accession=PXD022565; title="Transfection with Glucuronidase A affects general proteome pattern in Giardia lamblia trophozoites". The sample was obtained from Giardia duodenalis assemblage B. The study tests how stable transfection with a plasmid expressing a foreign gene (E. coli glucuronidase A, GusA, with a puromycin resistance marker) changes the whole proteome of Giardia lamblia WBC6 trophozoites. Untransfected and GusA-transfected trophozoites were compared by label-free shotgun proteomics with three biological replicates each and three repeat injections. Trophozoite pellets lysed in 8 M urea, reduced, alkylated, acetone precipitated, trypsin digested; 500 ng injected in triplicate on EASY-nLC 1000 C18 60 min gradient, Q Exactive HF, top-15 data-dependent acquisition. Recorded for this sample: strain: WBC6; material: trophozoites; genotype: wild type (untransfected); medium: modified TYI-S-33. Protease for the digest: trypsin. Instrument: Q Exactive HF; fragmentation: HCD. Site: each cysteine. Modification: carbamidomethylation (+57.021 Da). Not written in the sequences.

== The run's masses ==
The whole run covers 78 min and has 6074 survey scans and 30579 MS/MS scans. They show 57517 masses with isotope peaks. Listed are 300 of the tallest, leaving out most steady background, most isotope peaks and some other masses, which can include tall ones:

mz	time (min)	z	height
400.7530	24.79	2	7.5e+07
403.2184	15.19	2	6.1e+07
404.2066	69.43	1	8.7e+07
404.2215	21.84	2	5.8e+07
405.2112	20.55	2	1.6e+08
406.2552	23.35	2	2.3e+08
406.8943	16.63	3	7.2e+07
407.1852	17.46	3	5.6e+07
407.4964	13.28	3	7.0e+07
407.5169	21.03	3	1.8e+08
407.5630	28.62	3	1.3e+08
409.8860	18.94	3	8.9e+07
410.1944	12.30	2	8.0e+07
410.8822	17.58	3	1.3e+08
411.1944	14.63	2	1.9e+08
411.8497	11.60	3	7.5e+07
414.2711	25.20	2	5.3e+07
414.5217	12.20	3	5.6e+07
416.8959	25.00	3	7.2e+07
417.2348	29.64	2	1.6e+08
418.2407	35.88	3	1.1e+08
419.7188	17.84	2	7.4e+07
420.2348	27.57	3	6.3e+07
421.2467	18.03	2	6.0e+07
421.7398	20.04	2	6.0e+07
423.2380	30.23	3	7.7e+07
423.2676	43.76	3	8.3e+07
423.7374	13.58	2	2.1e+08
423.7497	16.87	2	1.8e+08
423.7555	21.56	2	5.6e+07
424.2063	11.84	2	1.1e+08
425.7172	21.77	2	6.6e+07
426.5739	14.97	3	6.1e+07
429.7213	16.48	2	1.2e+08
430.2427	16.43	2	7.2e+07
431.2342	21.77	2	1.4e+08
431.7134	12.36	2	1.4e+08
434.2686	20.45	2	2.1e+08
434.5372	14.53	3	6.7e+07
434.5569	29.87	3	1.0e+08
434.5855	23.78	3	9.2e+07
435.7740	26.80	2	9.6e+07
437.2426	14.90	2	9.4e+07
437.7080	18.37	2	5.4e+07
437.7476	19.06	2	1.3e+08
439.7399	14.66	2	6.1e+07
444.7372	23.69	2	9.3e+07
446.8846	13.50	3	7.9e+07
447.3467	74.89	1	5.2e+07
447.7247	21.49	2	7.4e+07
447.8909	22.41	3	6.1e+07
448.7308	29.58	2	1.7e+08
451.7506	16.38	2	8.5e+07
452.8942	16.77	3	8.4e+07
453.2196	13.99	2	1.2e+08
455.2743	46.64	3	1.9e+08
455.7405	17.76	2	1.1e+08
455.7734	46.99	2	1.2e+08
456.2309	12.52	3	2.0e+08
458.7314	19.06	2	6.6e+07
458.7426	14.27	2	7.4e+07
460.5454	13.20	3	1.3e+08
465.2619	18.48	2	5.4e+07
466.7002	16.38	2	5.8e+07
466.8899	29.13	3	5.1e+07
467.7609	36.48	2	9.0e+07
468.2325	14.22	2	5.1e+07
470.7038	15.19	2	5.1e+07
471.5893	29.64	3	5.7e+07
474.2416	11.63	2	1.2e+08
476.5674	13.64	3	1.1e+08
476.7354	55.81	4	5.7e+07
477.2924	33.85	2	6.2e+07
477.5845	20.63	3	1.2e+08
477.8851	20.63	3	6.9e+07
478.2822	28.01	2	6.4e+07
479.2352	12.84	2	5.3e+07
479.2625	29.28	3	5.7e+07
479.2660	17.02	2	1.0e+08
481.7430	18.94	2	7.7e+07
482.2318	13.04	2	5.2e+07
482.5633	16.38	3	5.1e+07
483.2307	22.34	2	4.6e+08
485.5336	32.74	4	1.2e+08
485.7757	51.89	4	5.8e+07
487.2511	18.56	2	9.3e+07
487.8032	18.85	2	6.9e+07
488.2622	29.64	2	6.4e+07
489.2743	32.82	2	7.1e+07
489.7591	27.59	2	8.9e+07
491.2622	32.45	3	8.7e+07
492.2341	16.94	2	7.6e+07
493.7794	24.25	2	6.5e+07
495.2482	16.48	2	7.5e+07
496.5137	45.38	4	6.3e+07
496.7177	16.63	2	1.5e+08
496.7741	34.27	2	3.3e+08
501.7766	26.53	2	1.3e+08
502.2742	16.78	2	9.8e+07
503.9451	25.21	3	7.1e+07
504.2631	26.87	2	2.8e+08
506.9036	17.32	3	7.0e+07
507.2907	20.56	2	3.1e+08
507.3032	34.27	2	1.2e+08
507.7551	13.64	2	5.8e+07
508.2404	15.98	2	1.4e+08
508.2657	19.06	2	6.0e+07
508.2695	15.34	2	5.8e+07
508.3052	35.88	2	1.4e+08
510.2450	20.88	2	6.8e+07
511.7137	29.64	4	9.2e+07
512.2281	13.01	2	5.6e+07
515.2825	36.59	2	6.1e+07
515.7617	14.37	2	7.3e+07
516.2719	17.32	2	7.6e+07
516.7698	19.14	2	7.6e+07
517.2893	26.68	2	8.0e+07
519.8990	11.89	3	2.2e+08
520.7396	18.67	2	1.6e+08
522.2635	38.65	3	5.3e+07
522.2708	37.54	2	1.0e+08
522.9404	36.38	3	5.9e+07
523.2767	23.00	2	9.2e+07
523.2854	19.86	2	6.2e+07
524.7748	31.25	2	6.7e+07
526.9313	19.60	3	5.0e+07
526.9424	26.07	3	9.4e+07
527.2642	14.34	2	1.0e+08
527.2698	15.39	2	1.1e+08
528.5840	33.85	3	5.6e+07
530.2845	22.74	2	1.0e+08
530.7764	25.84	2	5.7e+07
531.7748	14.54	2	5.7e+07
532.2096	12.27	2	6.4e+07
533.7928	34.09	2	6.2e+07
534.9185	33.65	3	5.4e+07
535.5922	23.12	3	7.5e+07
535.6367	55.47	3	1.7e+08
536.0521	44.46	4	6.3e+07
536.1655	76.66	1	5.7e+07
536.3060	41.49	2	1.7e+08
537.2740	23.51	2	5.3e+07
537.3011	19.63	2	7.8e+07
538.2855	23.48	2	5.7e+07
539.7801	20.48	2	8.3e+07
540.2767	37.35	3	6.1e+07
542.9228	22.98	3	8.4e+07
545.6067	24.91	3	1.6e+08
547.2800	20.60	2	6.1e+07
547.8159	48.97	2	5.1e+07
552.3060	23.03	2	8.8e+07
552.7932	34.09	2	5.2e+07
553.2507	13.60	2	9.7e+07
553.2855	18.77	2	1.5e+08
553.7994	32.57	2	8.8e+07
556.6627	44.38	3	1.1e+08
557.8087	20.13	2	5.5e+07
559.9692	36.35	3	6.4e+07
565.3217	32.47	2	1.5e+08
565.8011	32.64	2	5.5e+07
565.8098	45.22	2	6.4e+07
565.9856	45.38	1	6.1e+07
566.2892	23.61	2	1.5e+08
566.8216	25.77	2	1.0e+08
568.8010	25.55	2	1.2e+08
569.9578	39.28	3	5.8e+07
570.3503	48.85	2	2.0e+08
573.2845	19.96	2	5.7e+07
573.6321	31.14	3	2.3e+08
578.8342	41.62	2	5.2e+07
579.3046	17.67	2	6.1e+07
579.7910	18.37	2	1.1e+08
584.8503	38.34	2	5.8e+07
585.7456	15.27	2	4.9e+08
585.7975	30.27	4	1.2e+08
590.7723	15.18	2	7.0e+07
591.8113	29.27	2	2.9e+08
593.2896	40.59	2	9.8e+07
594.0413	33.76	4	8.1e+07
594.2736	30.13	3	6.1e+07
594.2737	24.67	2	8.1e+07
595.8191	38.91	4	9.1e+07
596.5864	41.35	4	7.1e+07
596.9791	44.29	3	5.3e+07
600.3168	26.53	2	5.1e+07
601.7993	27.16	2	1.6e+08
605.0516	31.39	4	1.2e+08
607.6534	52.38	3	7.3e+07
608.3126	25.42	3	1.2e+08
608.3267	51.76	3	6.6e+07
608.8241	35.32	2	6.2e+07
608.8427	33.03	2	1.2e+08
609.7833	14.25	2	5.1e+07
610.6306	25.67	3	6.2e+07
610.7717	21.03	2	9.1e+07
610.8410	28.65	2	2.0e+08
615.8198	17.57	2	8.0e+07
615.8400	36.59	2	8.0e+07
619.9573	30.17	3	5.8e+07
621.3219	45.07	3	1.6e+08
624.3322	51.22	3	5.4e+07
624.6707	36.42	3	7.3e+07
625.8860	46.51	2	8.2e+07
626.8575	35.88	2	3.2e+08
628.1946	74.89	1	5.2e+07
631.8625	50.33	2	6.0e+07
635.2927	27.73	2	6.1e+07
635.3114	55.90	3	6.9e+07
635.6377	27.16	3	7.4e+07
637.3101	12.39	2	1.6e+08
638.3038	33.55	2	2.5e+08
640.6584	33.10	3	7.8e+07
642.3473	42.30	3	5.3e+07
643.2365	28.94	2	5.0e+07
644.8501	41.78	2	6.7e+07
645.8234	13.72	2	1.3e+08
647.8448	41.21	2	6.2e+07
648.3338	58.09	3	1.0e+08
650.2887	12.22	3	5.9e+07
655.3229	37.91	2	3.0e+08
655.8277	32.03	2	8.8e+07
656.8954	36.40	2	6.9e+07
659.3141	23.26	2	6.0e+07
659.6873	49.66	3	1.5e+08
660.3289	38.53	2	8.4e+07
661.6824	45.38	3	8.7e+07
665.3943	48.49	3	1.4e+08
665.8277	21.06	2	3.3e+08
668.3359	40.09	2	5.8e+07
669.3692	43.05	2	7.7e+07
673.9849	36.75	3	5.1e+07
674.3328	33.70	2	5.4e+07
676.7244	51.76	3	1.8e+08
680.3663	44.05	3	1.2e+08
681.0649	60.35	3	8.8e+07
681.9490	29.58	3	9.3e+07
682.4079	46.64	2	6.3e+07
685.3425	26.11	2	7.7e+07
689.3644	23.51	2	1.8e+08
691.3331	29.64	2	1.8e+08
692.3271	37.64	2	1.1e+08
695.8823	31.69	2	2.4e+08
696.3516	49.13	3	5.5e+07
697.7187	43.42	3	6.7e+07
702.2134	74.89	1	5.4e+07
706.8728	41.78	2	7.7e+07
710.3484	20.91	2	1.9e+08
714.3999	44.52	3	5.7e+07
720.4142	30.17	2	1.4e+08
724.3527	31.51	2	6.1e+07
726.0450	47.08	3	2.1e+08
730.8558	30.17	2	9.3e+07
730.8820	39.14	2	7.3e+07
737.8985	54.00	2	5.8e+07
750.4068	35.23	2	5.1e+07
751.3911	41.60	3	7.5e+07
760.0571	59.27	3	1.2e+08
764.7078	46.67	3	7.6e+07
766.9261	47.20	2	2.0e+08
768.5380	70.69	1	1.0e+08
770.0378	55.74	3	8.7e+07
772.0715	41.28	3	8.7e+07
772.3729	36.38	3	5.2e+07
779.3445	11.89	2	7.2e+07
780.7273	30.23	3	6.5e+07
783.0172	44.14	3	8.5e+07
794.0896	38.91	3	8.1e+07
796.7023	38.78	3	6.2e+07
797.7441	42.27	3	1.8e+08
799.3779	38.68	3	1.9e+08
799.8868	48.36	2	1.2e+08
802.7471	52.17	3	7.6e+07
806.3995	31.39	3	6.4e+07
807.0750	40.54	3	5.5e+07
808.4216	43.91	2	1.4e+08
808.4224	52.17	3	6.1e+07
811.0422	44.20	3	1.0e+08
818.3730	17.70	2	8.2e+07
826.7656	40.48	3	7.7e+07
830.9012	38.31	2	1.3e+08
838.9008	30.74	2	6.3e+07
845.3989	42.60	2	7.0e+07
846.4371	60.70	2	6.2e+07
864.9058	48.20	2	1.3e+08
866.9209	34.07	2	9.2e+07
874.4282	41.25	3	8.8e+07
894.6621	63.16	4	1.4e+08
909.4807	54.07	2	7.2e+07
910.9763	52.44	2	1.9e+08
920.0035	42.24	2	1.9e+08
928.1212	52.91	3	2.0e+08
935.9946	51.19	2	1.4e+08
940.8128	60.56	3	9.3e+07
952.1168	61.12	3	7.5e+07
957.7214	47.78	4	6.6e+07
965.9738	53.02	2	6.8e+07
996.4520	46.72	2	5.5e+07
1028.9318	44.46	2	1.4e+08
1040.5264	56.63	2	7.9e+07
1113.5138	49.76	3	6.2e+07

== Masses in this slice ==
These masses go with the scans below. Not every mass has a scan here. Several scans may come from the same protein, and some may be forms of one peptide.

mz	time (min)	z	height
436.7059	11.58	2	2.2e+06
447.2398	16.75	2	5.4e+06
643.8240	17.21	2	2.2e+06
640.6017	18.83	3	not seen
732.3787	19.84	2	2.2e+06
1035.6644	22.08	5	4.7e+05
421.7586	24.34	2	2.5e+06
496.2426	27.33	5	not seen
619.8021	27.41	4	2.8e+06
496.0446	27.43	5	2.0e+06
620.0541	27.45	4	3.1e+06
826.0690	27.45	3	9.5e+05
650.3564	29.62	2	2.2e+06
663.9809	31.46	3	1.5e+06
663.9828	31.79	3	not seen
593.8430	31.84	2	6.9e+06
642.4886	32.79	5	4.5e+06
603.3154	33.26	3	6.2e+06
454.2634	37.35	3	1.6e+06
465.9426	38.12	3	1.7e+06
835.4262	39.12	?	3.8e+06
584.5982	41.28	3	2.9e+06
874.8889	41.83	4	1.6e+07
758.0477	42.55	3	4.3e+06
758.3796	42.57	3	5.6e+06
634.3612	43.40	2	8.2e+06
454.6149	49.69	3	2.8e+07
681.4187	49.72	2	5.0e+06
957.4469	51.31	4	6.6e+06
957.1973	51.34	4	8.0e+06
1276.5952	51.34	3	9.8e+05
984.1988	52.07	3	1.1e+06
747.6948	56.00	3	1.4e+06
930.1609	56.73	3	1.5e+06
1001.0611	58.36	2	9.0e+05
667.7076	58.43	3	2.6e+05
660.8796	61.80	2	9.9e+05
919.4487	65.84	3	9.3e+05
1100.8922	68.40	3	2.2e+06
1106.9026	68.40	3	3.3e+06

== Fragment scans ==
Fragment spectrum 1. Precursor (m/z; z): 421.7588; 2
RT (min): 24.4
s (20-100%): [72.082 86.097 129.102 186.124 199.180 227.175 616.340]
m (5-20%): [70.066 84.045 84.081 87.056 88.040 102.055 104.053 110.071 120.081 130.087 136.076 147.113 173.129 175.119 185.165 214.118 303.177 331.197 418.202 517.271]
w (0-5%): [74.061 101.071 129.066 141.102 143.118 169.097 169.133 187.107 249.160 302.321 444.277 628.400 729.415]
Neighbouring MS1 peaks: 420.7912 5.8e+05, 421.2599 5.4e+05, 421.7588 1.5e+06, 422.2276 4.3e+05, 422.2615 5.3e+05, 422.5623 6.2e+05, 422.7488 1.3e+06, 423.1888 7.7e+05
Identified fragments: 175.119 is y1 +R, 303.177 is y3 +AG, 418.202 is y4 +D, 517.271 is y5 +V, 616.340 is y6 +V, 227.175 is b2 +IL, 199.180 is a2, 101.071 is int. AG-CO, 129.066 is int. AG, 72.082 is V immonium, 86.097 is L/I immonium, 88.040 is D immonium
Hits:
#1 ILVVDAGR (99%)

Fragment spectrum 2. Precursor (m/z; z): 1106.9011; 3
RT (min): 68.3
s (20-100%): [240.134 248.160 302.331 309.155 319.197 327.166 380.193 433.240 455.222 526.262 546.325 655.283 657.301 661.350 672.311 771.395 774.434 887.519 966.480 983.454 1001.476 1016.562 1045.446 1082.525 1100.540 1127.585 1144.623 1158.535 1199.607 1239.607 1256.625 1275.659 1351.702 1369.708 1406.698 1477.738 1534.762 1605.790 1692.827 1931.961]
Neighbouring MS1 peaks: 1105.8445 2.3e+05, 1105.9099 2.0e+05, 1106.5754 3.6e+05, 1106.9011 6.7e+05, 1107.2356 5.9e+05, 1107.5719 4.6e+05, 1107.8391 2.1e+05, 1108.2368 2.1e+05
Identified fragments: 248.160 is y2 +TK, 319.197 is y3 +A, 433.240 is y4 +N, 546.325 is y5 +L, 661.350 is y6 +D, 774.434 is y7 +I, 887.519 is y8 +I, 1016.562 is y9 +E, 1144.623 is y10 +Q, 1275.659 is y11 +M, 1406.698 is y12 +M, 1477.738 is y13 +A, 1534.762 is y14 +G, 1605.790 is y15 +A, 1692.827 is y16 +S, 672.311 is b7, 1001.476 is b10 +DLT, 1100.540 is b11 +V, 1199.607 is b12 +V, 1256.625 is b13 +G, 1369.708 is b14 +I, 1127.585 is y10-NH3, 655.283 is b7-NH3, 983.454 is b10-H2O, 1082.525 is b11-H2O, 1239.607 is b13-NH3, 1351.702 is b14-H2O
Hits:
#1 ACGLGNVDLTVVGIP[Oxidation]AASAGAMMQEIIDLNATK picked at isotope +2 (90%)

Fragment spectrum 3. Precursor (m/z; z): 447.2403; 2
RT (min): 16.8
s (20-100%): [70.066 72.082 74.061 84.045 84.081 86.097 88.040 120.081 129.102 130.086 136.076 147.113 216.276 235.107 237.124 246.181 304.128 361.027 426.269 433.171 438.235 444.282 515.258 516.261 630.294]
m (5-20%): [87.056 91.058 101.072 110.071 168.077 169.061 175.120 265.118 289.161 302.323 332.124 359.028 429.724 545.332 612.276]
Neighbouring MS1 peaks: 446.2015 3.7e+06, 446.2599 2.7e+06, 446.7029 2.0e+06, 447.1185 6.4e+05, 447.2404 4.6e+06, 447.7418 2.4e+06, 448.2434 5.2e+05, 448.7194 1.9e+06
Identified fragments: 147.113 is y1 +K, 246.181 is y2 +V, 444.282 is y4 +PT, 545.332 is y5 +T, 129.102 is y1-H2O, 130.086 is y1-NH3, 426.269 is y4-H2O, 168.077 is b2-H2O, 169.061 is b2-NH3, 332.124 is b3-NH3, 433.171 is b4-NH3, 630.294 is b6-H2O, 101.072 is a1, 438.235 is parent-H2O^2, 237.124 is int. YT-CO, 265.118 is int. YT, 70.066 is P immonium, 72.082 is V immonium, 74.061 is T immonium, 84.045 is Q-NH3 immonium, 84.081 is K-NH3 immonium, 136.076 is Y immonium
Hits:
#1 QGYTPTVK (99%)

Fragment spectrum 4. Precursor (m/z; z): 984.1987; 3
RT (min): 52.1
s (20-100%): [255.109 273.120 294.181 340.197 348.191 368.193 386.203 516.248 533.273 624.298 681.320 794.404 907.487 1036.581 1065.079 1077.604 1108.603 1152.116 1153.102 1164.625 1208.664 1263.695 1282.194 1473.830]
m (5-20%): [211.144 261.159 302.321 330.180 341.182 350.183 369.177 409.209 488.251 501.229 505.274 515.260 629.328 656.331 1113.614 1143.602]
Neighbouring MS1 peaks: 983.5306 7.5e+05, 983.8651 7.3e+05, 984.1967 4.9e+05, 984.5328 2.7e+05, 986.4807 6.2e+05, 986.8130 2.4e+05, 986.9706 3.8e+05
Identified fragments: 294.181 is y2 +FK, 409.209 is y3 +D, 624.298 is y6 +GSA, 681.320 is y7 +G, 794.404 is y8 +L, 907.487 is y9 +I, 1077.604 is y11 +GL, 1164.625 is y12 +S, 1263.695 is y13 +V, 1473.830 is y15 +PI, 1036.581 is y21^2, 1065.079 is y22^2 +G, 1108.603 is y23^2 +S, 1152.116 is y24^2 +S, 1208.664 is y25^2 +I, 1282.194 is y26^2 +F, 273.120 is b3 +ANS, 386.203 is b4 +L, 533.273 is b5 +F, 1143.602 is y24-NH3^2, 255.109 is b3-H2O, 368.193 is b4-H2O, 369.177 is b4-NH3, 515.260 is b5-H2O, 516.248 is b5-NH3, 629.328 is b6-NH3, 505.274 is a5, 211.144 is int. PI, 261.159 is int. LF, 330.180 is int. SLF-H2O, 340.197 is int. NKP, 348.191 is int. SLF
Hits:
#1 ANSLFISSGPTGTNKPIVSGLILGGSADFK picked at isotope +2 (98%)

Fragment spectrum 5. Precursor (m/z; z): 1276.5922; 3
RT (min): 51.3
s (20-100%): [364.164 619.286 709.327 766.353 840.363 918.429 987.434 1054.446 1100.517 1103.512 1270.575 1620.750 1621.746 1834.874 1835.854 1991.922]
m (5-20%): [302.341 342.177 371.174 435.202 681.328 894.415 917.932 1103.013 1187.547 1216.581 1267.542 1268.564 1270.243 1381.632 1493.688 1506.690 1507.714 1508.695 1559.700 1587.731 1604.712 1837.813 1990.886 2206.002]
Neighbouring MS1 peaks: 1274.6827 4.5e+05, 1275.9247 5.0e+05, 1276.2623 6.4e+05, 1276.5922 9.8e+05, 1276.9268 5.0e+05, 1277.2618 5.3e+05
Identified fragments: 364.164 is y3 +CGK, 435.202 is y4 +A, 619.286 is y6 +PS, 766.353 is y7 +F, 894.415 is y9 +GA, 1054.446 is y10 +C, 1267.542 is y12 +NV, 1835.854 is y17, 918.429 is y17^2, 2206.002 is y20 +PCI, 1103.512 is y20^2, 1493.688 is y27^2, 342.177 is b3 +NNL, 709.327 is b6 +TEH, 840.363 is b7 +M, 987.434 is b8 +F, 1100.517 is b9 +L, 1187.547 is b10 +S, 1506.690 is b13 +TFA, 1620.750 is b14 +N, 1990.886 is b17 +PCI, 1270.575 is b11-H2O, 681.328 is a6, 1270.243 is parent-NH3^3, 371.174 is int. PCI, 1621.746 is b14 M+1
Hits:
#1 NNLTEHMFLSTFANPCIPN[Deamidated]DKLNVCGAFPSACGK picked at isotope +2 (40%)
#2 NNLTEHMFLSTFANPCIPNDKLN[Deamidated]VCGAFPSACGK picked at isotope +2 (25%)
#3 NNLTEHMFLSTFAN[Deamidated]PCIPNDKLNVCGAFPSACGK picked at isotope +2 (20%)

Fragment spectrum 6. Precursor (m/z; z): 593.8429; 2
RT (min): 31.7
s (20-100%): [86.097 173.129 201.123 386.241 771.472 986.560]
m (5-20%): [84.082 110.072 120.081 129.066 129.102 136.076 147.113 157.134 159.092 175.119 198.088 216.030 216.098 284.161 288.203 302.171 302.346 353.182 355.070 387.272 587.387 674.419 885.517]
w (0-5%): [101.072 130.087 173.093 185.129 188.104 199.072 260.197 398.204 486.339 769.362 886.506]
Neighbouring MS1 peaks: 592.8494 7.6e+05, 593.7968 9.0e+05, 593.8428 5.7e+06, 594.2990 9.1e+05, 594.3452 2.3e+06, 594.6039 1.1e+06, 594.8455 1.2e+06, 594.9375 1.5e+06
Identified fragments: 175.119 is y1 +R, 288.203 is y2 +L, 387.272 is y3 +V, 486.339 is y4 +V, 587.387 is y5 +T, 674.419 is y6 +S, 771.472 is y7 +P, 386.241 is y7^2, 885.517 is y8 +N, 986.560 is y9 +T, 201.123 is b2 +SL, 302.171 is b3 +T, 284.161 is b3-H2O, 398.204 is b4-H2O, 173.129 is a2, 188.104 is int. TN-CO, 198.088 is int. TN-H2O, 216.098 is int. TN, 86.097 is L/I immonium
Hits:
#1 SLTNPSTVVLR (99%)

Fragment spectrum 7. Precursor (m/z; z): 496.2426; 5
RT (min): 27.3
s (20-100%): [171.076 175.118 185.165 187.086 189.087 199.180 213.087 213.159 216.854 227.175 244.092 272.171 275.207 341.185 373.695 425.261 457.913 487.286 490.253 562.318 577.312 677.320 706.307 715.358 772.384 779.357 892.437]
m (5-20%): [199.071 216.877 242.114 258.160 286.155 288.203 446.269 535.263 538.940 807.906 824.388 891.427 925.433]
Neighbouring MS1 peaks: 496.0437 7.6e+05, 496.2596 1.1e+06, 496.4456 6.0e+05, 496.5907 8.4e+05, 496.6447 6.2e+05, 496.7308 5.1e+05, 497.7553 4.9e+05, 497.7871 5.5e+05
Identified fragments: 275.207 is y2 +KK, 487.286 is y4 +PD, 772.384 is y14^2, 807.906 is y15^2 +A, 538.940 is y15^3, 227.175 is b2 +II, 199.180 is a2
Hits:
#1 IISTACDTASGSHGAHFYLPDKK picked at isotope +1 (60%)

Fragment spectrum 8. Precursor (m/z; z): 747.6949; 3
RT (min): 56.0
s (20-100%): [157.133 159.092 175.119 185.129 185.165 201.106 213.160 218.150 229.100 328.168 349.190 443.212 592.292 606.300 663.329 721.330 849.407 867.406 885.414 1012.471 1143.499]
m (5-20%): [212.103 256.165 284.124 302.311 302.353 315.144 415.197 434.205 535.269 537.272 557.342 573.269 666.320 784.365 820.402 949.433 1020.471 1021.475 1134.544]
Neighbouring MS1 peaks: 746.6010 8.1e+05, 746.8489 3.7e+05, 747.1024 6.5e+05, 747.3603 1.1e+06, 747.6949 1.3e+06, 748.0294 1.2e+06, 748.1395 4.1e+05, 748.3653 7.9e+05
Identified fragments: 218.150 is y2 +AK, 349.190 is y3 +M, 535.269 is y4 +W, 592.292 is y5 +G, 663.329 is y6 +A, 849.407 is y7 +W, 1012.471 is y8 +Y, 213.160 is b2 +LV, 185.165 is a2, 201.106 is int. PM-CO, 212.103 is int. PN, 229.100 is int. PM, 315.144 is int. WAG, 328.168 is int. VPM, 573.269 is int. PMVSTG, 159.092 is W immonium
Hits:
#1 LVPMVSTGPNTMYWAGWMAK picked at isotope +1 (90%)

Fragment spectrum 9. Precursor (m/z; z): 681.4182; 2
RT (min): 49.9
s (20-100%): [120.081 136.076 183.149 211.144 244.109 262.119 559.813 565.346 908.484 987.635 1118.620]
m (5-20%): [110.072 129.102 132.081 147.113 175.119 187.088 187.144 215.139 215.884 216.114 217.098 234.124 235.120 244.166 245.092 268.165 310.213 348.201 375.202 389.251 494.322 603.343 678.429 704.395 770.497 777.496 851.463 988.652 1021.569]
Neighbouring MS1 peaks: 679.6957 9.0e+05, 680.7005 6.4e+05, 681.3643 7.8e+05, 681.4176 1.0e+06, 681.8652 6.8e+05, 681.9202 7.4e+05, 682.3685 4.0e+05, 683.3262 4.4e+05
Identified fragments: 147.113 is y1 +K, 565.346 is y5, 678.429 is y6 +L, 777.496 is y7 +V, 389.251 is y7^2, 987.635 is y9 +PL, 494.322 is y9^2, 262.119 is b2 +FN, 375.202 is b3 +L, 129.102 is y1-H2O, 244.109 is b2-H2O, 245.092 is b2-NH3, 234.124 is a2, 183.149 is int. LP-CO, 211.144 is int. LP, 235.120 is int. PH, 310.213 is int. PLV, 348.201 is int. LPH, 110.072 is H immonium, 120.081 is F immonium
Hits:
#1 FNLPLVLPHIAK (99%)
Apparently also in the isolation window: GWPLGFTVDTIR [z=2] - 175.119 is y1, 603.343 is y5, 704.395 is y6, 851.463 is y7, 908.484 is y8, 1021.569 is y9, 1118.620 is y10

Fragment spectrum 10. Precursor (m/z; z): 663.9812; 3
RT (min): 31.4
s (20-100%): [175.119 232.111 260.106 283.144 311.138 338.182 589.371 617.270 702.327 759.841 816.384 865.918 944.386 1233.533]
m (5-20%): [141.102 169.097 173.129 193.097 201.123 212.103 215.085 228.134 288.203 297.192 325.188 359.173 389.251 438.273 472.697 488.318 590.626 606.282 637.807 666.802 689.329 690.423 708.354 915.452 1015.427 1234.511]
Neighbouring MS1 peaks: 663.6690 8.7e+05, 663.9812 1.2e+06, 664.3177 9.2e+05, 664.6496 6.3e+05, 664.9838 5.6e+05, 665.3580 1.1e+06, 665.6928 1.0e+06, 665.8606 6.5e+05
Identified fragments: 175.119 is y1 +R, 689.329 is y5, 637.807 is y11^2, 702.327 is y12^2 +E, 759.841 is y13^2 +D, 816.384 is y14^2 +L, 865.918 is y15^2 +V, 915.452 is y16^2 +V, 260.106 is b2 +CV, 359.173 is b3 +V, 232.111 is a2, 228.134 is int. QV
Hits:
#1 CVVLDEATAQVDRENDR (99%)

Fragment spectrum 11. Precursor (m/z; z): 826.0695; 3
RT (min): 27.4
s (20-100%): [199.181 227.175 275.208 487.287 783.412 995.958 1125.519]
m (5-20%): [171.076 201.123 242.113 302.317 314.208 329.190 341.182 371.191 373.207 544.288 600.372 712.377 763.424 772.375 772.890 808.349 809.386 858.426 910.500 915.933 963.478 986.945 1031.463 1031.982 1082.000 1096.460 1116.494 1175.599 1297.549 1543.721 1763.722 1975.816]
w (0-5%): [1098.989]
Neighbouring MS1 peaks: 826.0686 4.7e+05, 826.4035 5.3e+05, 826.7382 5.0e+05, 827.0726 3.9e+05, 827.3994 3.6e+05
Identified fragments: 275.208 is y2 +KK, 487.287 is y4 +PD, 600.372 is y5 +L, 763.424 is y6 +Y, 910.500 is y7 +F, 772.375 is y14^2, 858.426 is y16^2 +TA, 915.933 is y17^2 +D, 995.958 is y18^2 +C, 1031.463 is y19^2 +A, 1082.000 is y20^2 +T, 1125.519 is y21^2 +S, 227.175 is b2 +II, 314.208 is b3 +S, 373.207 is y3-NH3, 986.945 is y18-H2O^2, 1116.494 is y21-H2O^2, 199.181 is a2, 201.123 is int. IS, 341.182 is int. PDK
Hits:
#1 IISTACDTASGSHGAHFYLPDKK (99%)

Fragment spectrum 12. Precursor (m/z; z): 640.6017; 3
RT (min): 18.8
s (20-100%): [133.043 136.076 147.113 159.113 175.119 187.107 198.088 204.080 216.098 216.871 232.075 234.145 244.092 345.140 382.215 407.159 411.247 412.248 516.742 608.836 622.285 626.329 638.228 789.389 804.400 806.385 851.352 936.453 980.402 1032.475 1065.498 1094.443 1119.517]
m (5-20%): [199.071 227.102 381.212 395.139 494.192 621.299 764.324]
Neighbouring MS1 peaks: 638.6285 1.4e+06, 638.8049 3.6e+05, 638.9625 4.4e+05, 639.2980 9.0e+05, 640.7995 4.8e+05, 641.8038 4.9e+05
Identified fragments: 147.113 is y1 +K, 621.299 is y5, 806.385 is y7 +GQ, 1032.475 is y9 +PE, 516.742 is y9^2, 1119.517 is y10 +S, 232.075 is b2 +CA, 395.139 is b3 +Y, 638.228 is b5 +NE, 133.043 is a1, 204.080 is a2, 407.159 is int. YNE, 136.076 is Y immonium
Hits:
#1 CAYNEYSPEGQADCKK (99%)
Apparently also in the isolation window: SVNESDDVMER [z=2] - 175.119 is y1, 187.107 is b2, 764.324 is y6, 851.352 is y7, 980.402 is y8, 1094.443 is y9

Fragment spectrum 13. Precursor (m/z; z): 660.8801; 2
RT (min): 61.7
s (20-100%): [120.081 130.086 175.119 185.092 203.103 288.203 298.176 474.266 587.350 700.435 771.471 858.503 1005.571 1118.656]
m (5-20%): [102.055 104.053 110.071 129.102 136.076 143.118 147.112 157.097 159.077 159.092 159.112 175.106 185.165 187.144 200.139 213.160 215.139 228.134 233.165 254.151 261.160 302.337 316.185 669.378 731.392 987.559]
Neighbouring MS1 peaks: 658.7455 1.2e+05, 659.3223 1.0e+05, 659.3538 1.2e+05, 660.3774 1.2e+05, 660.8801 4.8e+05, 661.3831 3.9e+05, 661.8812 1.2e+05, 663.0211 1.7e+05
Identified fragments: 175.119 is y1 +R, 288.203 is y2 +L, 474.266 is y4 +GE, 587.350 is y5 +L, 700.435 is y6 +L, 771.471 is y7 +A, 858.503 is y8 +S, 1005.571 is y9 +F, 1118.656 is y10 +L, 203.103 is b2 +TT, 316.185 is b3 +L, 987.559 is y9-H2O, 185.092 is b2-H2O, 298.176 is b3-H2O, 175.106 is a2, 159.077 is int. SA, 187.144 is int. TL-CO, 215.139 is int. TL, 233.165 is int. LF-CO, 261.160 is int. LF, 102.055 is E immonium, 120.081 is F immonium
Hits:
#1 TTLFSALLGELR (99%)

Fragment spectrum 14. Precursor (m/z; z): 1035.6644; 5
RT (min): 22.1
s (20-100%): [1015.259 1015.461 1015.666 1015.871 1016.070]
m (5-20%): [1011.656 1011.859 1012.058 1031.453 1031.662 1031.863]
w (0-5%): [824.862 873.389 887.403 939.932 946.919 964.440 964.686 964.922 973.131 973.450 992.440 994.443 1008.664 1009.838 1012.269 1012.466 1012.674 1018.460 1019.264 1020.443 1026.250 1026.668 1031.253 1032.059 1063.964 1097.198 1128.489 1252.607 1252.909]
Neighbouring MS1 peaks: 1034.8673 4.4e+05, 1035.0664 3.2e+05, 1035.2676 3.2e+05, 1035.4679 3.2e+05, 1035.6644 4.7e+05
Identified fragments: no ion series assigned
Hits: none found

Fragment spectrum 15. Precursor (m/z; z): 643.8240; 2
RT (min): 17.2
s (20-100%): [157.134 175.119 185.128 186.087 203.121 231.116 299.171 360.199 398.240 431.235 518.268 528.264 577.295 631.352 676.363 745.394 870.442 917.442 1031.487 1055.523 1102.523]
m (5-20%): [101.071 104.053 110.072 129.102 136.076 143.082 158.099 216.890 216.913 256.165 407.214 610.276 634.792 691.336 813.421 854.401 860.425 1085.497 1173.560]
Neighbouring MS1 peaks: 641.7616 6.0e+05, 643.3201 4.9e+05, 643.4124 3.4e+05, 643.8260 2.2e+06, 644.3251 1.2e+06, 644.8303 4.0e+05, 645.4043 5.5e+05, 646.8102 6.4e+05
Identified fragments: 175.119 is y1 +R, 360.199 is y3 +GQ, 431.235 is y4 +A, 518.268 is y5 +S, 631.352 is y6 +L, 745.394 is y7 +N, 860.425 is y8 +D, 917.442 is y9 +G, 1031.487 is y10 +N, 1102.523 is y11 +A, 1173.560 is y12 +A, 185.128 is b2 +IA, 256.165 is b3 +A, 1085.497 is y11-NH3, 157.134 is a2, 143.082 is int. AA, 186.087 is int. AN, 101.071 is Q immonium
Hits:
#1 IAANGDNLSAGQR (99%)
Apparently also in the isolation window: MVGQGHVSSIDR [z=2] - 231.116 is b2, 577.295 is y5, 610.276 is b6, 676.363 is y6, 813.421 is y7, 870.442 is y8, 1055.523 is y10

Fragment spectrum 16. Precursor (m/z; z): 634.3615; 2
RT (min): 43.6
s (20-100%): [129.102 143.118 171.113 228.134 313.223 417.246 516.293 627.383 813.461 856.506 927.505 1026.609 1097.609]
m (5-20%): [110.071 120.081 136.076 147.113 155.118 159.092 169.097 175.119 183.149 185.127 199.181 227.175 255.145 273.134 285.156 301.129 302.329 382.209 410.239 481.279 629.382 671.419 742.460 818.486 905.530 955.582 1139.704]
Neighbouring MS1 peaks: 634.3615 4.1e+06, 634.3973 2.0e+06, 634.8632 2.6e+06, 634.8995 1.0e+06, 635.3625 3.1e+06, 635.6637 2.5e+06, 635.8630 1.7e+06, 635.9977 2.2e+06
Identified fragments: 147.113 is y1 +K, 417.246 is y4 +GNV, 627.383 is y6 +PI, 813.461 is y7 +W, 927.505 is y8 +N, 1097.609 is y10 +GL, 171.113 is b2 +AV, 228.134 is b3 +G, 129.102 is y1-H2O, 143.118 is a2, 273.134 is int. NW-CO, 285.156 is int. GLN, 301.129 is int. NW, 382.209 is int. PIGN, 481.279 is int. PIGNV, 159.092 is W immonium
Hits:
#1 AVGLNWPIGNVK (99%)
Apparently also in the isolation window: KLAVNLIPFPR [z=2] - 175.119 is y1, 313.223 is b3, 516.293 is y4, 742.460 is y6, 856.506 is y7, 1026.609 is y9

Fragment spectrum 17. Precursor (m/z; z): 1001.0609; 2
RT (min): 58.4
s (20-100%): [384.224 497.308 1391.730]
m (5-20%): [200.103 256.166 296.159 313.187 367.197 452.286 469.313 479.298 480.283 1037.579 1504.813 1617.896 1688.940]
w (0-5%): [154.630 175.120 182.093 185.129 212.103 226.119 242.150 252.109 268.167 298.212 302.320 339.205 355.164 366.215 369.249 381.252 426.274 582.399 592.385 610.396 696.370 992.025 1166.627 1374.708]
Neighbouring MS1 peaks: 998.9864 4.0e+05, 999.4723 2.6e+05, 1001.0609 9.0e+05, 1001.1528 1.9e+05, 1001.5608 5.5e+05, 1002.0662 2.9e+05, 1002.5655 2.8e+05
Identified fragments: 175.120 is y1 +R, 1037.579 is y9, 1166.627 is y10 +E, 1391.730 is y12 +PQ, 696.370 is y12^2, 1504.813 is y13 +I, 1617.896 is y14 +I, 1688.940 is y15 +A, 200.103 is b2 +QA, 313.187 is b3 +I, 384.224 is b4 +A, 497.308 is b5 +I, 610.396 is b6 +I, 1374.708 is y12-NH3, 182.093 is b2-H2O, 296.159 is b3-NH3, 366.215 is b4-H2O, 367.197 is b4-NH3, 479.298 is b5-H2O, 480.283 is b5-NH3, 592.385 is b6-H2O, 469.313 is a5, 582.399 is a6, 185.129 is int. AI, 226.119 is int. PQ, 256.166 is int. AIA, 298.212 is int. IAI, 339.205 is int. IPQ, 355.164 is int. PQE, 369.249 is int. AIAI, 452.286 is int. IIPQ
Hits:
#1 QAIAIIPQEPFLFSGTLR (90%)

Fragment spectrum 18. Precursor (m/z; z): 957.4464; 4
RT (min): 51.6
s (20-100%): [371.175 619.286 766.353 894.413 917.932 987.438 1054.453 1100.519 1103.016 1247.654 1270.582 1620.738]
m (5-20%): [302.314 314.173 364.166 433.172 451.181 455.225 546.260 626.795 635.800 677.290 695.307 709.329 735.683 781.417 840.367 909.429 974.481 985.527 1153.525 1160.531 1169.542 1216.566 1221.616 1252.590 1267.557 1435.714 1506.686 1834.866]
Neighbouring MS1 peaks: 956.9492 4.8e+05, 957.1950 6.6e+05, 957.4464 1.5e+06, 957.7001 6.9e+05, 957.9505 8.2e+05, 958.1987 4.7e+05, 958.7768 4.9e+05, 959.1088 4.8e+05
Identified fragments: 364.166 is y3 +CGK, 619.286 is y6 +PSA, 766.353 is y7 +F, 894.413 is y9 +GA, 1054.453 is y10 +C, 1153.525 is y11 +V, 1267.557 is y12 +N, 1834.866 is y17, 917.932 is y17^2, 974.481 is y18^2 +I, 1103.016 is y20^2 +PC, 735.683 is y20^3, 709.329 is b6, 840.367 is b7 +M, 987.438 is b8 +F, 1100.519 is b9 +L, 1506.686 is b13, 1620.738 is b14 +N, 909.429 is y17-NH3^2, 1169.542 is b10-H2O, 1270.582 is b11-H2O, 635.800 is b11-H2O^2, 371.175 is int. PCI, 455.225 is int. PNDK
Hits:
#1 NNLTEHMFLSTFANPCIPNDKLNVCGAFPSACGK picked at isotope +2 (55%)
#2 NNLTEHMFLSTFAN[Deamidated]PCIPNDKLNVCGAFPSACGK picked at isotope +1 (35%)
A deamidated peptide is hard to tell from a heavier isotope of the unmodified one.

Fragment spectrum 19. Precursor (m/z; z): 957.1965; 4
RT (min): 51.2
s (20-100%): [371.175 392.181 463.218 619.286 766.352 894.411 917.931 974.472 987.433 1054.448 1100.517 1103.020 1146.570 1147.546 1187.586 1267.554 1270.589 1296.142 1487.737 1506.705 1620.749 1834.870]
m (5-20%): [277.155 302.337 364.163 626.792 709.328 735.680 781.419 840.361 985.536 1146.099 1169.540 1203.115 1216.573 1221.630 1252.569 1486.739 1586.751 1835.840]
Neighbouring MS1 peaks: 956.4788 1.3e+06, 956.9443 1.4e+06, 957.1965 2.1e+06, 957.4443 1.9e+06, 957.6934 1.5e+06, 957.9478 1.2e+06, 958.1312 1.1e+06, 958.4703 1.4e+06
Identified fragments: 364.163 is y3 +CGK, 619.286 is y6 +PSA, 766.352 is y7 +F, 894.411 is y9 +GA, 1054.448 is y10 +C, 1267.554 is y12 +NV, 1834.870 is y17, 917.931 is y17^2, 974.472 is y18^2 +I, 1103.020 is y20^2 +PC, 735.680 is y20^3, 709.328 is b6, 840.361 is b7 +M, 987.433 is b8 +F, 1100.517 is b9 +L, 1506.705 is b13, 1620.749 is b14 +N, 1169.540 is b10-H2O, 1270.589 is b11-H2O, 371.175 is int. PCI
Hits:
#1 NNLTEHMFLSTFANPCIPNDKLNVCGAFPSACGK picked at isotope +1 (90%)

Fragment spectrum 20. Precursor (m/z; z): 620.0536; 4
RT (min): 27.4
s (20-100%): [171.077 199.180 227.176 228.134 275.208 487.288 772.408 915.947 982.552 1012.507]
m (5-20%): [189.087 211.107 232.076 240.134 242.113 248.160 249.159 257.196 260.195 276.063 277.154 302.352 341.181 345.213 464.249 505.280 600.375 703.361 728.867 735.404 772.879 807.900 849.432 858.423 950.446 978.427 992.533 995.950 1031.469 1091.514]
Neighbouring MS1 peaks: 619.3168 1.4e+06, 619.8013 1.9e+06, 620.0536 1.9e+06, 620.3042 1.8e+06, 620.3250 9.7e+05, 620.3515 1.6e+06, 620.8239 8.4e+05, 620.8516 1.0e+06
Identified fragments: 275.208 is y2 +KK, 487.288 is y4 +PD, 600.375 is y5 +L, 728.867 is y13^2, 807.900 is y15^2 +AS, 858.423 is y16^2 +T, 915.947 is y17^2 +D, 995.950 is y18^2 +C, 1031.469 is y19^2 +A, 227.176 is b2 +II, 257.196 is y2-H2O, 849.432 is y16-H2O^2, 199.180 is a2, 341.181 is int. PDK
Hits:
#1 IISTACDTASGSHGAHFYLPDKK picked at isotope +1 (90%)

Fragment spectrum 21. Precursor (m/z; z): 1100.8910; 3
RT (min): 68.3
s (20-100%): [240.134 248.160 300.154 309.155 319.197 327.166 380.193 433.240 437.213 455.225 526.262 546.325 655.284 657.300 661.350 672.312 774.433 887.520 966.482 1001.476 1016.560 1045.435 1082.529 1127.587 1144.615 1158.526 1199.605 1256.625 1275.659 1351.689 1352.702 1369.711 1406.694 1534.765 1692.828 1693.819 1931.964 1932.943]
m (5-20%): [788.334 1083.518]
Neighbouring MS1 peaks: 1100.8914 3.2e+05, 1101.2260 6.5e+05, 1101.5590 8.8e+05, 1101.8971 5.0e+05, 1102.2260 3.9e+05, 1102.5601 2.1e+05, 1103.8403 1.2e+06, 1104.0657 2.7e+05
Identified fragments: 248.160 is y2 +TK, 319.197 is y3 +A, 433.240 is y4 +N, 546.325 is y5 +L, 661.350 is y6 +D, 774.433 is y7 +I, 887.520 is y8 +I, 1016.560 is y9 +E, 1144.615 is y10 +Q, 1275.659 is y11 +M, 1406.694 is y12 +M, 1534.765 is y14 +GA, 1692.828 is y16 +SA, 1931.964 is y19 +PAA, 966.482 is y19^2, 672.312 is b7, 1001.476 is b10 +DLT, 1199.605 is b12 +VV, 1256.625 is b13 +G, 1369.711 is b14 +I, 1127.587 is y10-NH3, 655.284 is b7-NH3, 1082.529 is b11-H2O, 1083.518 is b11-NH3, 1351.689 is b14-H2O, 240.134 is int. PAA, 327.166 is int. PAAS, 455.225 is int. PAASAG, 1352.702 is b14-H2O M+1, 1693.819 is y16 M+1
Hits:
#1 ACGLGNVDLTVVGIPAASAGAMMQEIIDLNATK (99%)

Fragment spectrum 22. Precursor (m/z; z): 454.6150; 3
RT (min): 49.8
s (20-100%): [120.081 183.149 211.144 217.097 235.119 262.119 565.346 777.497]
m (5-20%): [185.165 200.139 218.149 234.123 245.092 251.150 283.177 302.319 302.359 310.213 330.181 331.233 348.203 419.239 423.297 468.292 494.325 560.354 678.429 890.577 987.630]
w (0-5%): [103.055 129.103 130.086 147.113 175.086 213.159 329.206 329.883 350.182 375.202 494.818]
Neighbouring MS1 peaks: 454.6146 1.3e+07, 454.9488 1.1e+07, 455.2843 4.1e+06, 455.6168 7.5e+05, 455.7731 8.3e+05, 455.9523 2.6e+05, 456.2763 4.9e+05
The same neutral mass as scan 9, in a different charge state and at about the same time. The peaks in common include that scan's b2, b3, y1, y5, y6, y7, y9 and y9^2.
Identified fragments: 147.113 is y1 +K, 218.149 is y2 +A, 331.233 is y3 +I, 468.292 is y4 +H, 565.346 is y5 +P, 283.177 is y5^2, 678.429 is y6 +L, 777.497 is y7 +V, 890.577 is y8 +L, 987.630 is y9 +P, 494.325 is y9^2, 329.883 is y9^3, 262.119 is b2 +FN, 375.202 is b3 +L, 129.103 is y1-H2O, 130.086 is y1-NH3, 200.139 is y2-H2O, 245.092 is b2-NH3, 234.123 is a2, 183.149 is int. LP-CO, 185.165 is int. LV-CO, 211.144 is int. LP, 213.159 is int. LV, 235.119 is int. PH, 251.150 is int. HI, 310.213 is int. PLV, 348.203 is int. LPH, 419.239 is int. PHIA, 423.297 is int. LPLV, 120.081 is F immonium
Hits:
#1 FNLPLVLPHIAK (99%)

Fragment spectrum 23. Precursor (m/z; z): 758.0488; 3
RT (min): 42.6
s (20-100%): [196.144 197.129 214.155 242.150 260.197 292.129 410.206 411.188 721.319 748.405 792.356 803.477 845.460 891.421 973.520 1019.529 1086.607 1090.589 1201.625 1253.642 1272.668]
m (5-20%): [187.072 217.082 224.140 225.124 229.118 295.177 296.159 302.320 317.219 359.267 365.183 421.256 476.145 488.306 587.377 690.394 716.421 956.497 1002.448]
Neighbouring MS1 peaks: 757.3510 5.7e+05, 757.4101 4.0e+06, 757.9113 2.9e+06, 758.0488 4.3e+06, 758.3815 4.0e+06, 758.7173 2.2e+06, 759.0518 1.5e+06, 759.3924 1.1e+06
Identified fragments: 317.219 is y3 +AVK, 721.319 is y6 +CDE, 792.356 is y7 +A, 891.421 is y8 +V, 421.256 is b4, 690.394 is b7 +PTA, 803.477 is b8 +I, 1090.589 is b11 +SEA, 1253.642 is b12 +Y, 1002.448 is y9-NH3, 476.145 is int. ACDE
Hits:
#1 LGIHPTAISEAYQVACDEAVK (90%)
Apparently also in the isolation window: QIADLQEEVEVLK [z=2] - 242.150 is b2, 260.197 is y2, 359.267 is y3, 488.306 is y4, 587.377 is y5, 716.421 is y6, 845.460 is y7, 973.520 is y8, 1086.607 is y9, 1201.625 is y10, 1272.668 is y11

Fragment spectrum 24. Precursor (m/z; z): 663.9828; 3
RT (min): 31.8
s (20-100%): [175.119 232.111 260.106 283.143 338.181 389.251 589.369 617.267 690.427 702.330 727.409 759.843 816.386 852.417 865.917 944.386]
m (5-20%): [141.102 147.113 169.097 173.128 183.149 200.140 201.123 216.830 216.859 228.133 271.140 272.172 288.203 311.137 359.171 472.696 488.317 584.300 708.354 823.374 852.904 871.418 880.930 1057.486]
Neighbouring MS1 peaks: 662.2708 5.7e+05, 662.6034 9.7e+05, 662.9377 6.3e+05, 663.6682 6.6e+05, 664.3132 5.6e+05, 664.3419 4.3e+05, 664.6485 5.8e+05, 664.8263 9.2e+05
The same precursor as scan 10 and at about the same time. Shared peaks include scan 10's b2, b3, y1, y12^2, y13^2, y14^2 and y15^2.
Identified fragments: 175.119 is y1 +R, 702.330 is y12^2, 759.843 is y13^2 +D, 816.386 is y14^2 +L, 865.917 is y15^2 +V, 260.106 is b2 +CV, 359.171 is b3 +V, 232.111 is a2, 200.140 is int. QV-CO, 228.133 is int. QV
Hits:
#1 CVVLDEATAQVDRENDR (90%)

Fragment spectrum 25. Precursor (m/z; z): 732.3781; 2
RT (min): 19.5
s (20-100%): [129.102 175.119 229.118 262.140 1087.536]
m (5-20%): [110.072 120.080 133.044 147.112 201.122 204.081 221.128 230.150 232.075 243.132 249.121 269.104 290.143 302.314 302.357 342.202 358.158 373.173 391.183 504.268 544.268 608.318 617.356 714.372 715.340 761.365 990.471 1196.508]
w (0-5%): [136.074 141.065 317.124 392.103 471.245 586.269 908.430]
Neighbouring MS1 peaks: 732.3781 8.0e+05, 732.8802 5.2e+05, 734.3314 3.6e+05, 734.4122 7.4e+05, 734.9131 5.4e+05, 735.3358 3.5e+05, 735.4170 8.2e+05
Identified fragments: 175.119 is y1 +R, 290.143 is y2 +D, 761.365 is y6, 990.471 is y8 +TQ, 1087.536 is y9 +P, 544.268 is y9^2, 608.318 is y10^2 +K, 249.121 is b2 +FT, 221.128 is a2, 358.158 is int. IED, 120.080 is F immonium
Hits:
#1 FTKPTQTQIEDR (99%)

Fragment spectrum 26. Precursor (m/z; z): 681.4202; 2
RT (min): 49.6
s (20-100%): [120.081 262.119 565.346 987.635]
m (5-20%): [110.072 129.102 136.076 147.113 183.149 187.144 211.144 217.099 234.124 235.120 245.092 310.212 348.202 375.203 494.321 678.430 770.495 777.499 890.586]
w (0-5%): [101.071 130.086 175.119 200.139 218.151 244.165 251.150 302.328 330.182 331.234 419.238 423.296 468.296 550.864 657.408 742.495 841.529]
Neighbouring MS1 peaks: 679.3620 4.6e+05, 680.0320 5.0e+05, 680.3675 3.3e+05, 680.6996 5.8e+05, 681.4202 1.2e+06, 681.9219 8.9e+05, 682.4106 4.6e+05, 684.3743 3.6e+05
The same neutral mass as scan 22, in a different charge state and at about the same time. Shared peaks include that scan's y3, y4, y5, y6, y7, y8, y9 and y9^2.
Identified fragments: 147.113 is y1 +K, 218.151 is y2 +A, 331.234 is y3 +I, 468.296 is y4 +H, 565.346 is y5 +P, 678.430 is y6 +L, 777.499 is y7 +V, 890.586 is y8 +L, 987.635 is y9 +P, 494.321 is y9^2, 550.864 is y10^2 +L, 262.119 is b2 +FN, 375.203 is b3 +L, 129.102 is y1-H2O, 130.086 is y1-NH3, 200.139 is y2-H2O, 245.092 is b2-NH3, 234.124 is a2, 183.149 is int. LP-CO, 211.144 is int. LP, 235.120 is int. PH, 251.150 is int. HI, 310.212 is int. PLV, 348.202 is int. LPH, 419.238 is int. PHIA, 423.296 is int. LPLV, 657.408 is int. PLVLPH, 110.072 is H immonium, 120.081 is F immonium
Hits:
#1 FNLPLVLPHIAK (99%)

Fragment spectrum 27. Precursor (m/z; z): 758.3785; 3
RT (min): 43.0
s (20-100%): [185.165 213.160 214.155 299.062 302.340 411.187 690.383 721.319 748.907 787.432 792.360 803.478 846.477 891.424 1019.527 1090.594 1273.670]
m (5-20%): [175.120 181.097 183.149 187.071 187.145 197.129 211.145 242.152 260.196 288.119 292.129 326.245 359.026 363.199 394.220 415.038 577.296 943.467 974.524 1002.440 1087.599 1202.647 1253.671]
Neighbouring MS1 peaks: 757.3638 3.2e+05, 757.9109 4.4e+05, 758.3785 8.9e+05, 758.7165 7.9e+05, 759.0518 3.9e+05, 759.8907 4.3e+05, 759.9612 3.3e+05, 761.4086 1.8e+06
Identified fragments: 721.319 is y6, 792.360 is y7 +A, 891.424 is y8 +V, 690.383 is b7, 803.478 is b8 +I, 1090.594 is b11 +SEA, 1253.671 is b12 +Y, 1002.440 is y9-NH3, 288.119 is int. SEA
Hits:
#1 LGIHPTAISEAYQVACDEAVK picked at isotope +1 (85%)

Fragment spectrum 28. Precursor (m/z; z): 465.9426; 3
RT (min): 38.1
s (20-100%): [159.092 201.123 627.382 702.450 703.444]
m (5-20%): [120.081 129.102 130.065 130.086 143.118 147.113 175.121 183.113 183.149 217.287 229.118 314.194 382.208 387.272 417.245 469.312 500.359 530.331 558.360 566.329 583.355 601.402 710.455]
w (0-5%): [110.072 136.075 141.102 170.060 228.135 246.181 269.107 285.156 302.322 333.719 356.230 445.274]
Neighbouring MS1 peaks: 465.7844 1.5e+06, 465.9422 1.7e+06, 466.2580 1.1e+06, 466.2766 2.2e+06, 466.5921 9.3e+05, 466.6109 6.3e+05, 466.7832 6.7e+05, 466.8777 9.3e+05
Compared with scan 16, the neutral mass is about 128.10 Da heavier. The peaks in common include scan 16's y1, y4 and y6. Moved by the same mass: scan 16's b3 to 356.230 (b4 here).
Identified fragments: 147.113 is y1 +K, 246.181 is y2 +V, 417.245 is y4 +GN, 530.331 is y5 +I, 627.382 is y6 +P, 314.194 is y6^2, 356.230 is b4, 469.312 is b5 +L, 583.355 is b6 +N, 129.102 is y1-H2O, 130.086 is y1-NH3, 183.113 is b2-NH3, 141.102 is b3-H2O^2, 566.329 is b6-NH3, 228.135 is int. AVG, 285.156 is int. GLN, 382.208 is int. PIGN, 159.092 is W immonium
Hits:
#1 KAVGLNWPIGNVK (99%)
Apparently also in the isolation window: DITTIVLR [z=2] - 175.121 is y1, 229.118 is b2, 387.272 is y3, 500.359 is y4, 601.402 is y5, 702.450 is y6

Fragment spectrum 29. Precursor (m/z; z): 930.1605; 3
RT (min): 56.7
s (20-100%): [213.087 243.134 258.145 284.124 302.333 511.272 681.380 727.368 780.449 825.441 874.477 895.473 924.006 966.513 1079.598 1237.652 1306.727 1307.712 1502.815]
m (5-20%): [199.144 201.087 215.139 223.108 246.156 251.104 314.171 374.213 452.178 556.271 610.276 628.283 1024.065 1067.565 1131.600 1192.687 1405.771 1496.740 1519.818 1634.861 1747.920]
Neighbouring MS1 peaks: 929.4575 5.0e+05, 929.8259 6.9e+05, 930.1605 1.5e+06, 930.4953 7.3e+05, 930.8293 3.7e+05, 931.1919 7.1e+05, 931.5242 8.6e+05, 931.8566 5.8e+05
Identified fragments: 246.156 is y2 +AR, 374.213 is y3 +Q, 511.272 is y4 +H, 681.380 is y6 +GL, 780.449 is y7 +V, 895.473 is y8 +D, 966.513 is y9 +A, 1079.598 is y10 +L, 1192.687 is y11 +L, 1306.727 is y12 +N, 1405.771 is y13 +V, 1519.818 is y14 +N, 1634.861 is y15 +D, 1747.920 is y16 +I, 874.477 is y16^2, 924.006 is y17^2 +V, 1024.065 is y19^2 +SI, 1067.565 is y20^2 +S, 1131.600 is y22^2 +AG, 1237.652 is y24^2 +PD, 825.441 is y24^3, 314.171 is b3 +LAE, 1502.815 is y14-NH3, 201.087 is int. AE, 213.087 is int. PD, 284.124 is int. PDA
Hits:
#1 LAEPDAGSSIVIDNVNLLADVGLHQAR picked at isotope +1 (98%)

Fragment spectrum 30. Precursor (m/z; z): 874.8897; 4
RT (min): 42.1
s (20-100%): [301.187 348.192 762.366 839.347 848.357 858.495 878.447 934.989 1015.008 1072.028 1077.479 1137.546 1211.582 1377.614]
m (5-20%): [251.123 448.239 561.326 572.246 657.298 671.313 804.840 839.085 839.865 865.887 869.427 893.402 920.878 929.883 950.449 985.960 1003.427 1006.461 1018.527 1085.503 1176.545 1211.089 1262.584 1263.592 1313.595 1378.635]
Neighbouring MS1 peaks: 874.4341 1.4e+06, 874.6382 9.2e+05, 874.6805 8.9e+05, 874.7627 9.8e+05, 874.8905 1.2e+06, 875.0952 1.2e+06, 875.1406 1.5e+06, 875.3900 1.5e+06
Identified fragments: no ion series assigned
Hits: no reliable match
Several fragments fit a peptide of similar m/z: IFHGYHTDEGSSYNSYFIDDECPTVIDSVK [z=4] - 448.239 is y4, 561.326 is y5, 858.495 is y8, 1018.527 is y9, 1377.614 is y12

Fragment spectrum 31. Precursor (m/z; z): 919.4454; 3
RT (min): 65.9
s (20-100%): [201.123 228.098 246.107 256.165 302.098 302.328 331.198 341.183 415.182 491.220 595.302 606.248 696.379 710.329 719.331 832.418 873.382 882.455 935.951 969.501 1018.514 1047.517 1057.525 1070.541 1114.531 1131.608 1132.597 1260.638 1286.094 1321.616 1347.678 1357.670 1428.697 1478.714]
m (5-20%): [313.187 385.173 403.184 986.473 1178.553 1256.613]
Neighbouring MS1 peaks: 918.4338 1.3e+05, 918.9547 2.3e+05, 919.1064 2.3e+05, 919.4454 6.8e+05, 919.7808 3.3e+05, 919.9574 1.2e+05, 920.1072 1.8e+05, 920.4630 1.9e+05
Identified fragments: 696.379 is y6, 882.455 is y7 +W, 969.501 is y8 +S, 1070.541 is y9 +T, 1256.613 is y10 +W, 1357.670 is y11 +T, 1428.697 is y12 +A, 935.951 is y16^2, 1114.531 is y19^2 +DEI, 1286.094 is y22^2 +DDL, 1321.616 is y23^2 +A, 415.182 is b4, 302.098 is int. ADD
Hits:
#1 IADDLDEIFTGHATWTSWGFGFLR picked at isotope +1 (99%)

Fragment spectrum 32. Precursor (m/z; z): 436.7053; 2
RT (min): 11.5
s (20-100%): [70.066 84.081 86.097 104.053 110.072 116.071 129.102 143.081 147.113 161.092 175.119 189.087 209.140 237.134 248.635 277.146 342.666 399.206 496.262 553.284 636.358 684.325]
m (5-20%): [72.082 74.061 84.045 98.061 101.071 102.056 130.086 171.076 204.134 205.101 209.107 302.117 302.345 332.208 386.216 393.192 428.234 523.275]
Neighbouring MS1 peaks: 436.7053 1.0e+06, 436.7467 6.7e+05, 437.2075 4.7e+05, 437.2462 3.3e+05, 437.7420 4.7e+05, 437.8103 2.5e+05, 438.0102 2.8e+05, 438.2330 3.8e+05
Identified fragments: 175.119 is y1 +R, 399.206 is y3 +SH, 496.262 is y4 +P, 248.635 is y4^2, 553.284 is y5 +G, 277.146 is y5^2, 684.325 is y6 +M, 342.666 is y6^2, 393.192 is y7^2 +T, 189.087 is b2 +ST, 171.076 is b2-H2O, 302.117 is b3-H2O, 161.092 is a2, 70.066 is P immonium, 74.061 is T immonium, 104.053 is M immonium, 110.072 is H immonium
Hits:
#1 STMGPSHR (99%)

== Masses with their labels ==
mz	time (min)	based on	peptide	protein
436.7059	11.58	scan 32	STMGPSHR	LSU ribosomal protein L1P/L10a (A0A132NQU4)
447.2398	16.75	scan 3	QGYTPTVK	-
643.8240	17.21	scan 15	IAANGDNLSAGQR	ABC-type metal ion transporter (A0A132NSP5)
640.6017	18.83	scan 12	CAYNEYSPEGQADCKK	-
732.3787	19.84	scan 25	FTKPTQTQIEDR	-
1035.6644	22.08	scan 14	unknown	-
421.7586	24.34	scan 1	ILVVDAGR	ABC-type metal ion transporter (A0A132NSP5)
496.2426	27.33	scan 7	IISTACDTASGSHGAHFYLPDKK picked at isotope +1 (uncertain)	-
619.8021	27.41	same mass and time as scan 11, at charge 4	IISTACDTASGSHGAHFYLPDKK	-
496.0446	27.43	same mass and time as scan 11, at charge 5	IISTACDTASGSHGAHFYLPDKK	-
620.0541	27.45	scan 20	IISTACDTASGSHGAHFYLPDKK picked at isotope +1	-
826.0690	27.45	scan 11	IISTACDTASGSHGAHFYLPDKK	-
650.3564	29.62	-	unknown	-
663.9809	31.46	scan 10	CVVLDEATAQVDRENDR	ABC-type metal ion transporter (A0A132NSP5)
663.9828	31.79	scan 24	CVVLDEATAQVDRENDR	ABC-type metal ion transporter (A0A132NSP5)
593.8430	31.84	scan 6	SLTNPSTVVLR	-
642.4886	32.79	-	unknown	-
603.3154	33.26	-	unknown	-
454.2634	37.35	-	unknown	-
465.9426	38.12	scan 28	KAVGLNWPIGNVK	LSU ribosomal protein L1P/L10a (A0A132NQU4)
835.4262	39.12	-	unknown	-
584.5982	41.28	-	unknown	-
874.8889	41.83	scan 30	unknown	-
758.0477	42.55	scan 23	LGIHPTAISEAYQVACDEAVK	-
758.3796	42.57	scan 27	LGIHPTAISEAYQVACDEAVK picked at isotope +1	-
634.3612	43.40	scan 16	AVGLNWPIGNVK	LSU ribosomal protein L1P/L10a (A0A132NQU4)
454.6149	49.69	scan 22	FNLPLVLPHIAK	LSU ribosomal protein L1P/L10a (A0A132NQU4)
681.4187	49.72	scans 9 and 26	FNLPLVLPHIAK	LSU ribosomal protein L1P/L10a (A0A132NQU4)
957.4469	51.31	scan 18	NNLTEHMFLSTFANPCIPNDKLNVCGAFPSACGK picked at isotope +2 (uncertain)	-
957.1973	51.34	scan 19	NNLTEHMFLSTFANPCIPNDKLNVCGAFPSACGK picked at isotope +1	-
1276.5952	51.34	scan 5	NNLTEHMFLSTFANPCIPN[Deamidated]DKLNVCGAFPSACGK picked at isotope +2 (uncertain)	-
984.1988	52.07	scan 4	ANSLFISSGPTGTNKPIVSGLILGGSADFK picked at isotope +2	-
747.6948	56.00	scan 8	LVPMVSTGPNTMYWAGWMAK picked at isotope +1	-
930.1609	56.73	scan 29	LAEPDAGSSIVIDNVNLLADVGLHQAR picked at isotope +1	ABC-type metal ion transporter (A0A132NSP5)
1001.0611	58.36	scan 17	QAIAIIPQEPFLFSGTLR	ABC-type metal ion transporter (A0A132NSP5)
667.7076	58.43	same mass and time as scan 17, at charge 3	QAIAIIPQEPFLFSGTLR	ABC-type metal ion transporter (A0A132NSP5)
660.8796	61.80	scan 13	TTLFSALLGELR	ABC-type metal ion transporter (A0A132NSP5)
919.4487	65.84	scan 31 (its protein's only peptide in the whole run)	IADDLDEIFTGHATWTSWGFGFLR picked at isotope +1	Phospholipase B-like (A0A132NXH8) (rests on one peptide)
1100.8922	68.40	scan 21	ACGLGNVDLTVVGIPAASAGAMMQEIIDLNATK	-
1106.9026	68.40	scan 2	ACGLGNVDLTVVGIP[Oxidation]AASAGAMMQEIIDLNATK picked at isotope +2	-

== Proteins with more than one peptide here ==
- Scans 1, 10, 13, 15, 17, 24 and 29: 6 peptides of ABC-type metal ion transporter (QR46_2984, A0A132NSP5). These scans cover residues 683-694, 1373-1417, 1469-1481, 1496-1512 and 1543-1550 of its 1606 residues.
- Scans 9, 16, 22, 26, 28 and 32: 4 peptides of LSU ribosomal protein L1P/L10a (QR46_3619, A0A132NQU4). These scans cover residues 53-64, 165-177 and 212-219 of its 221 residues.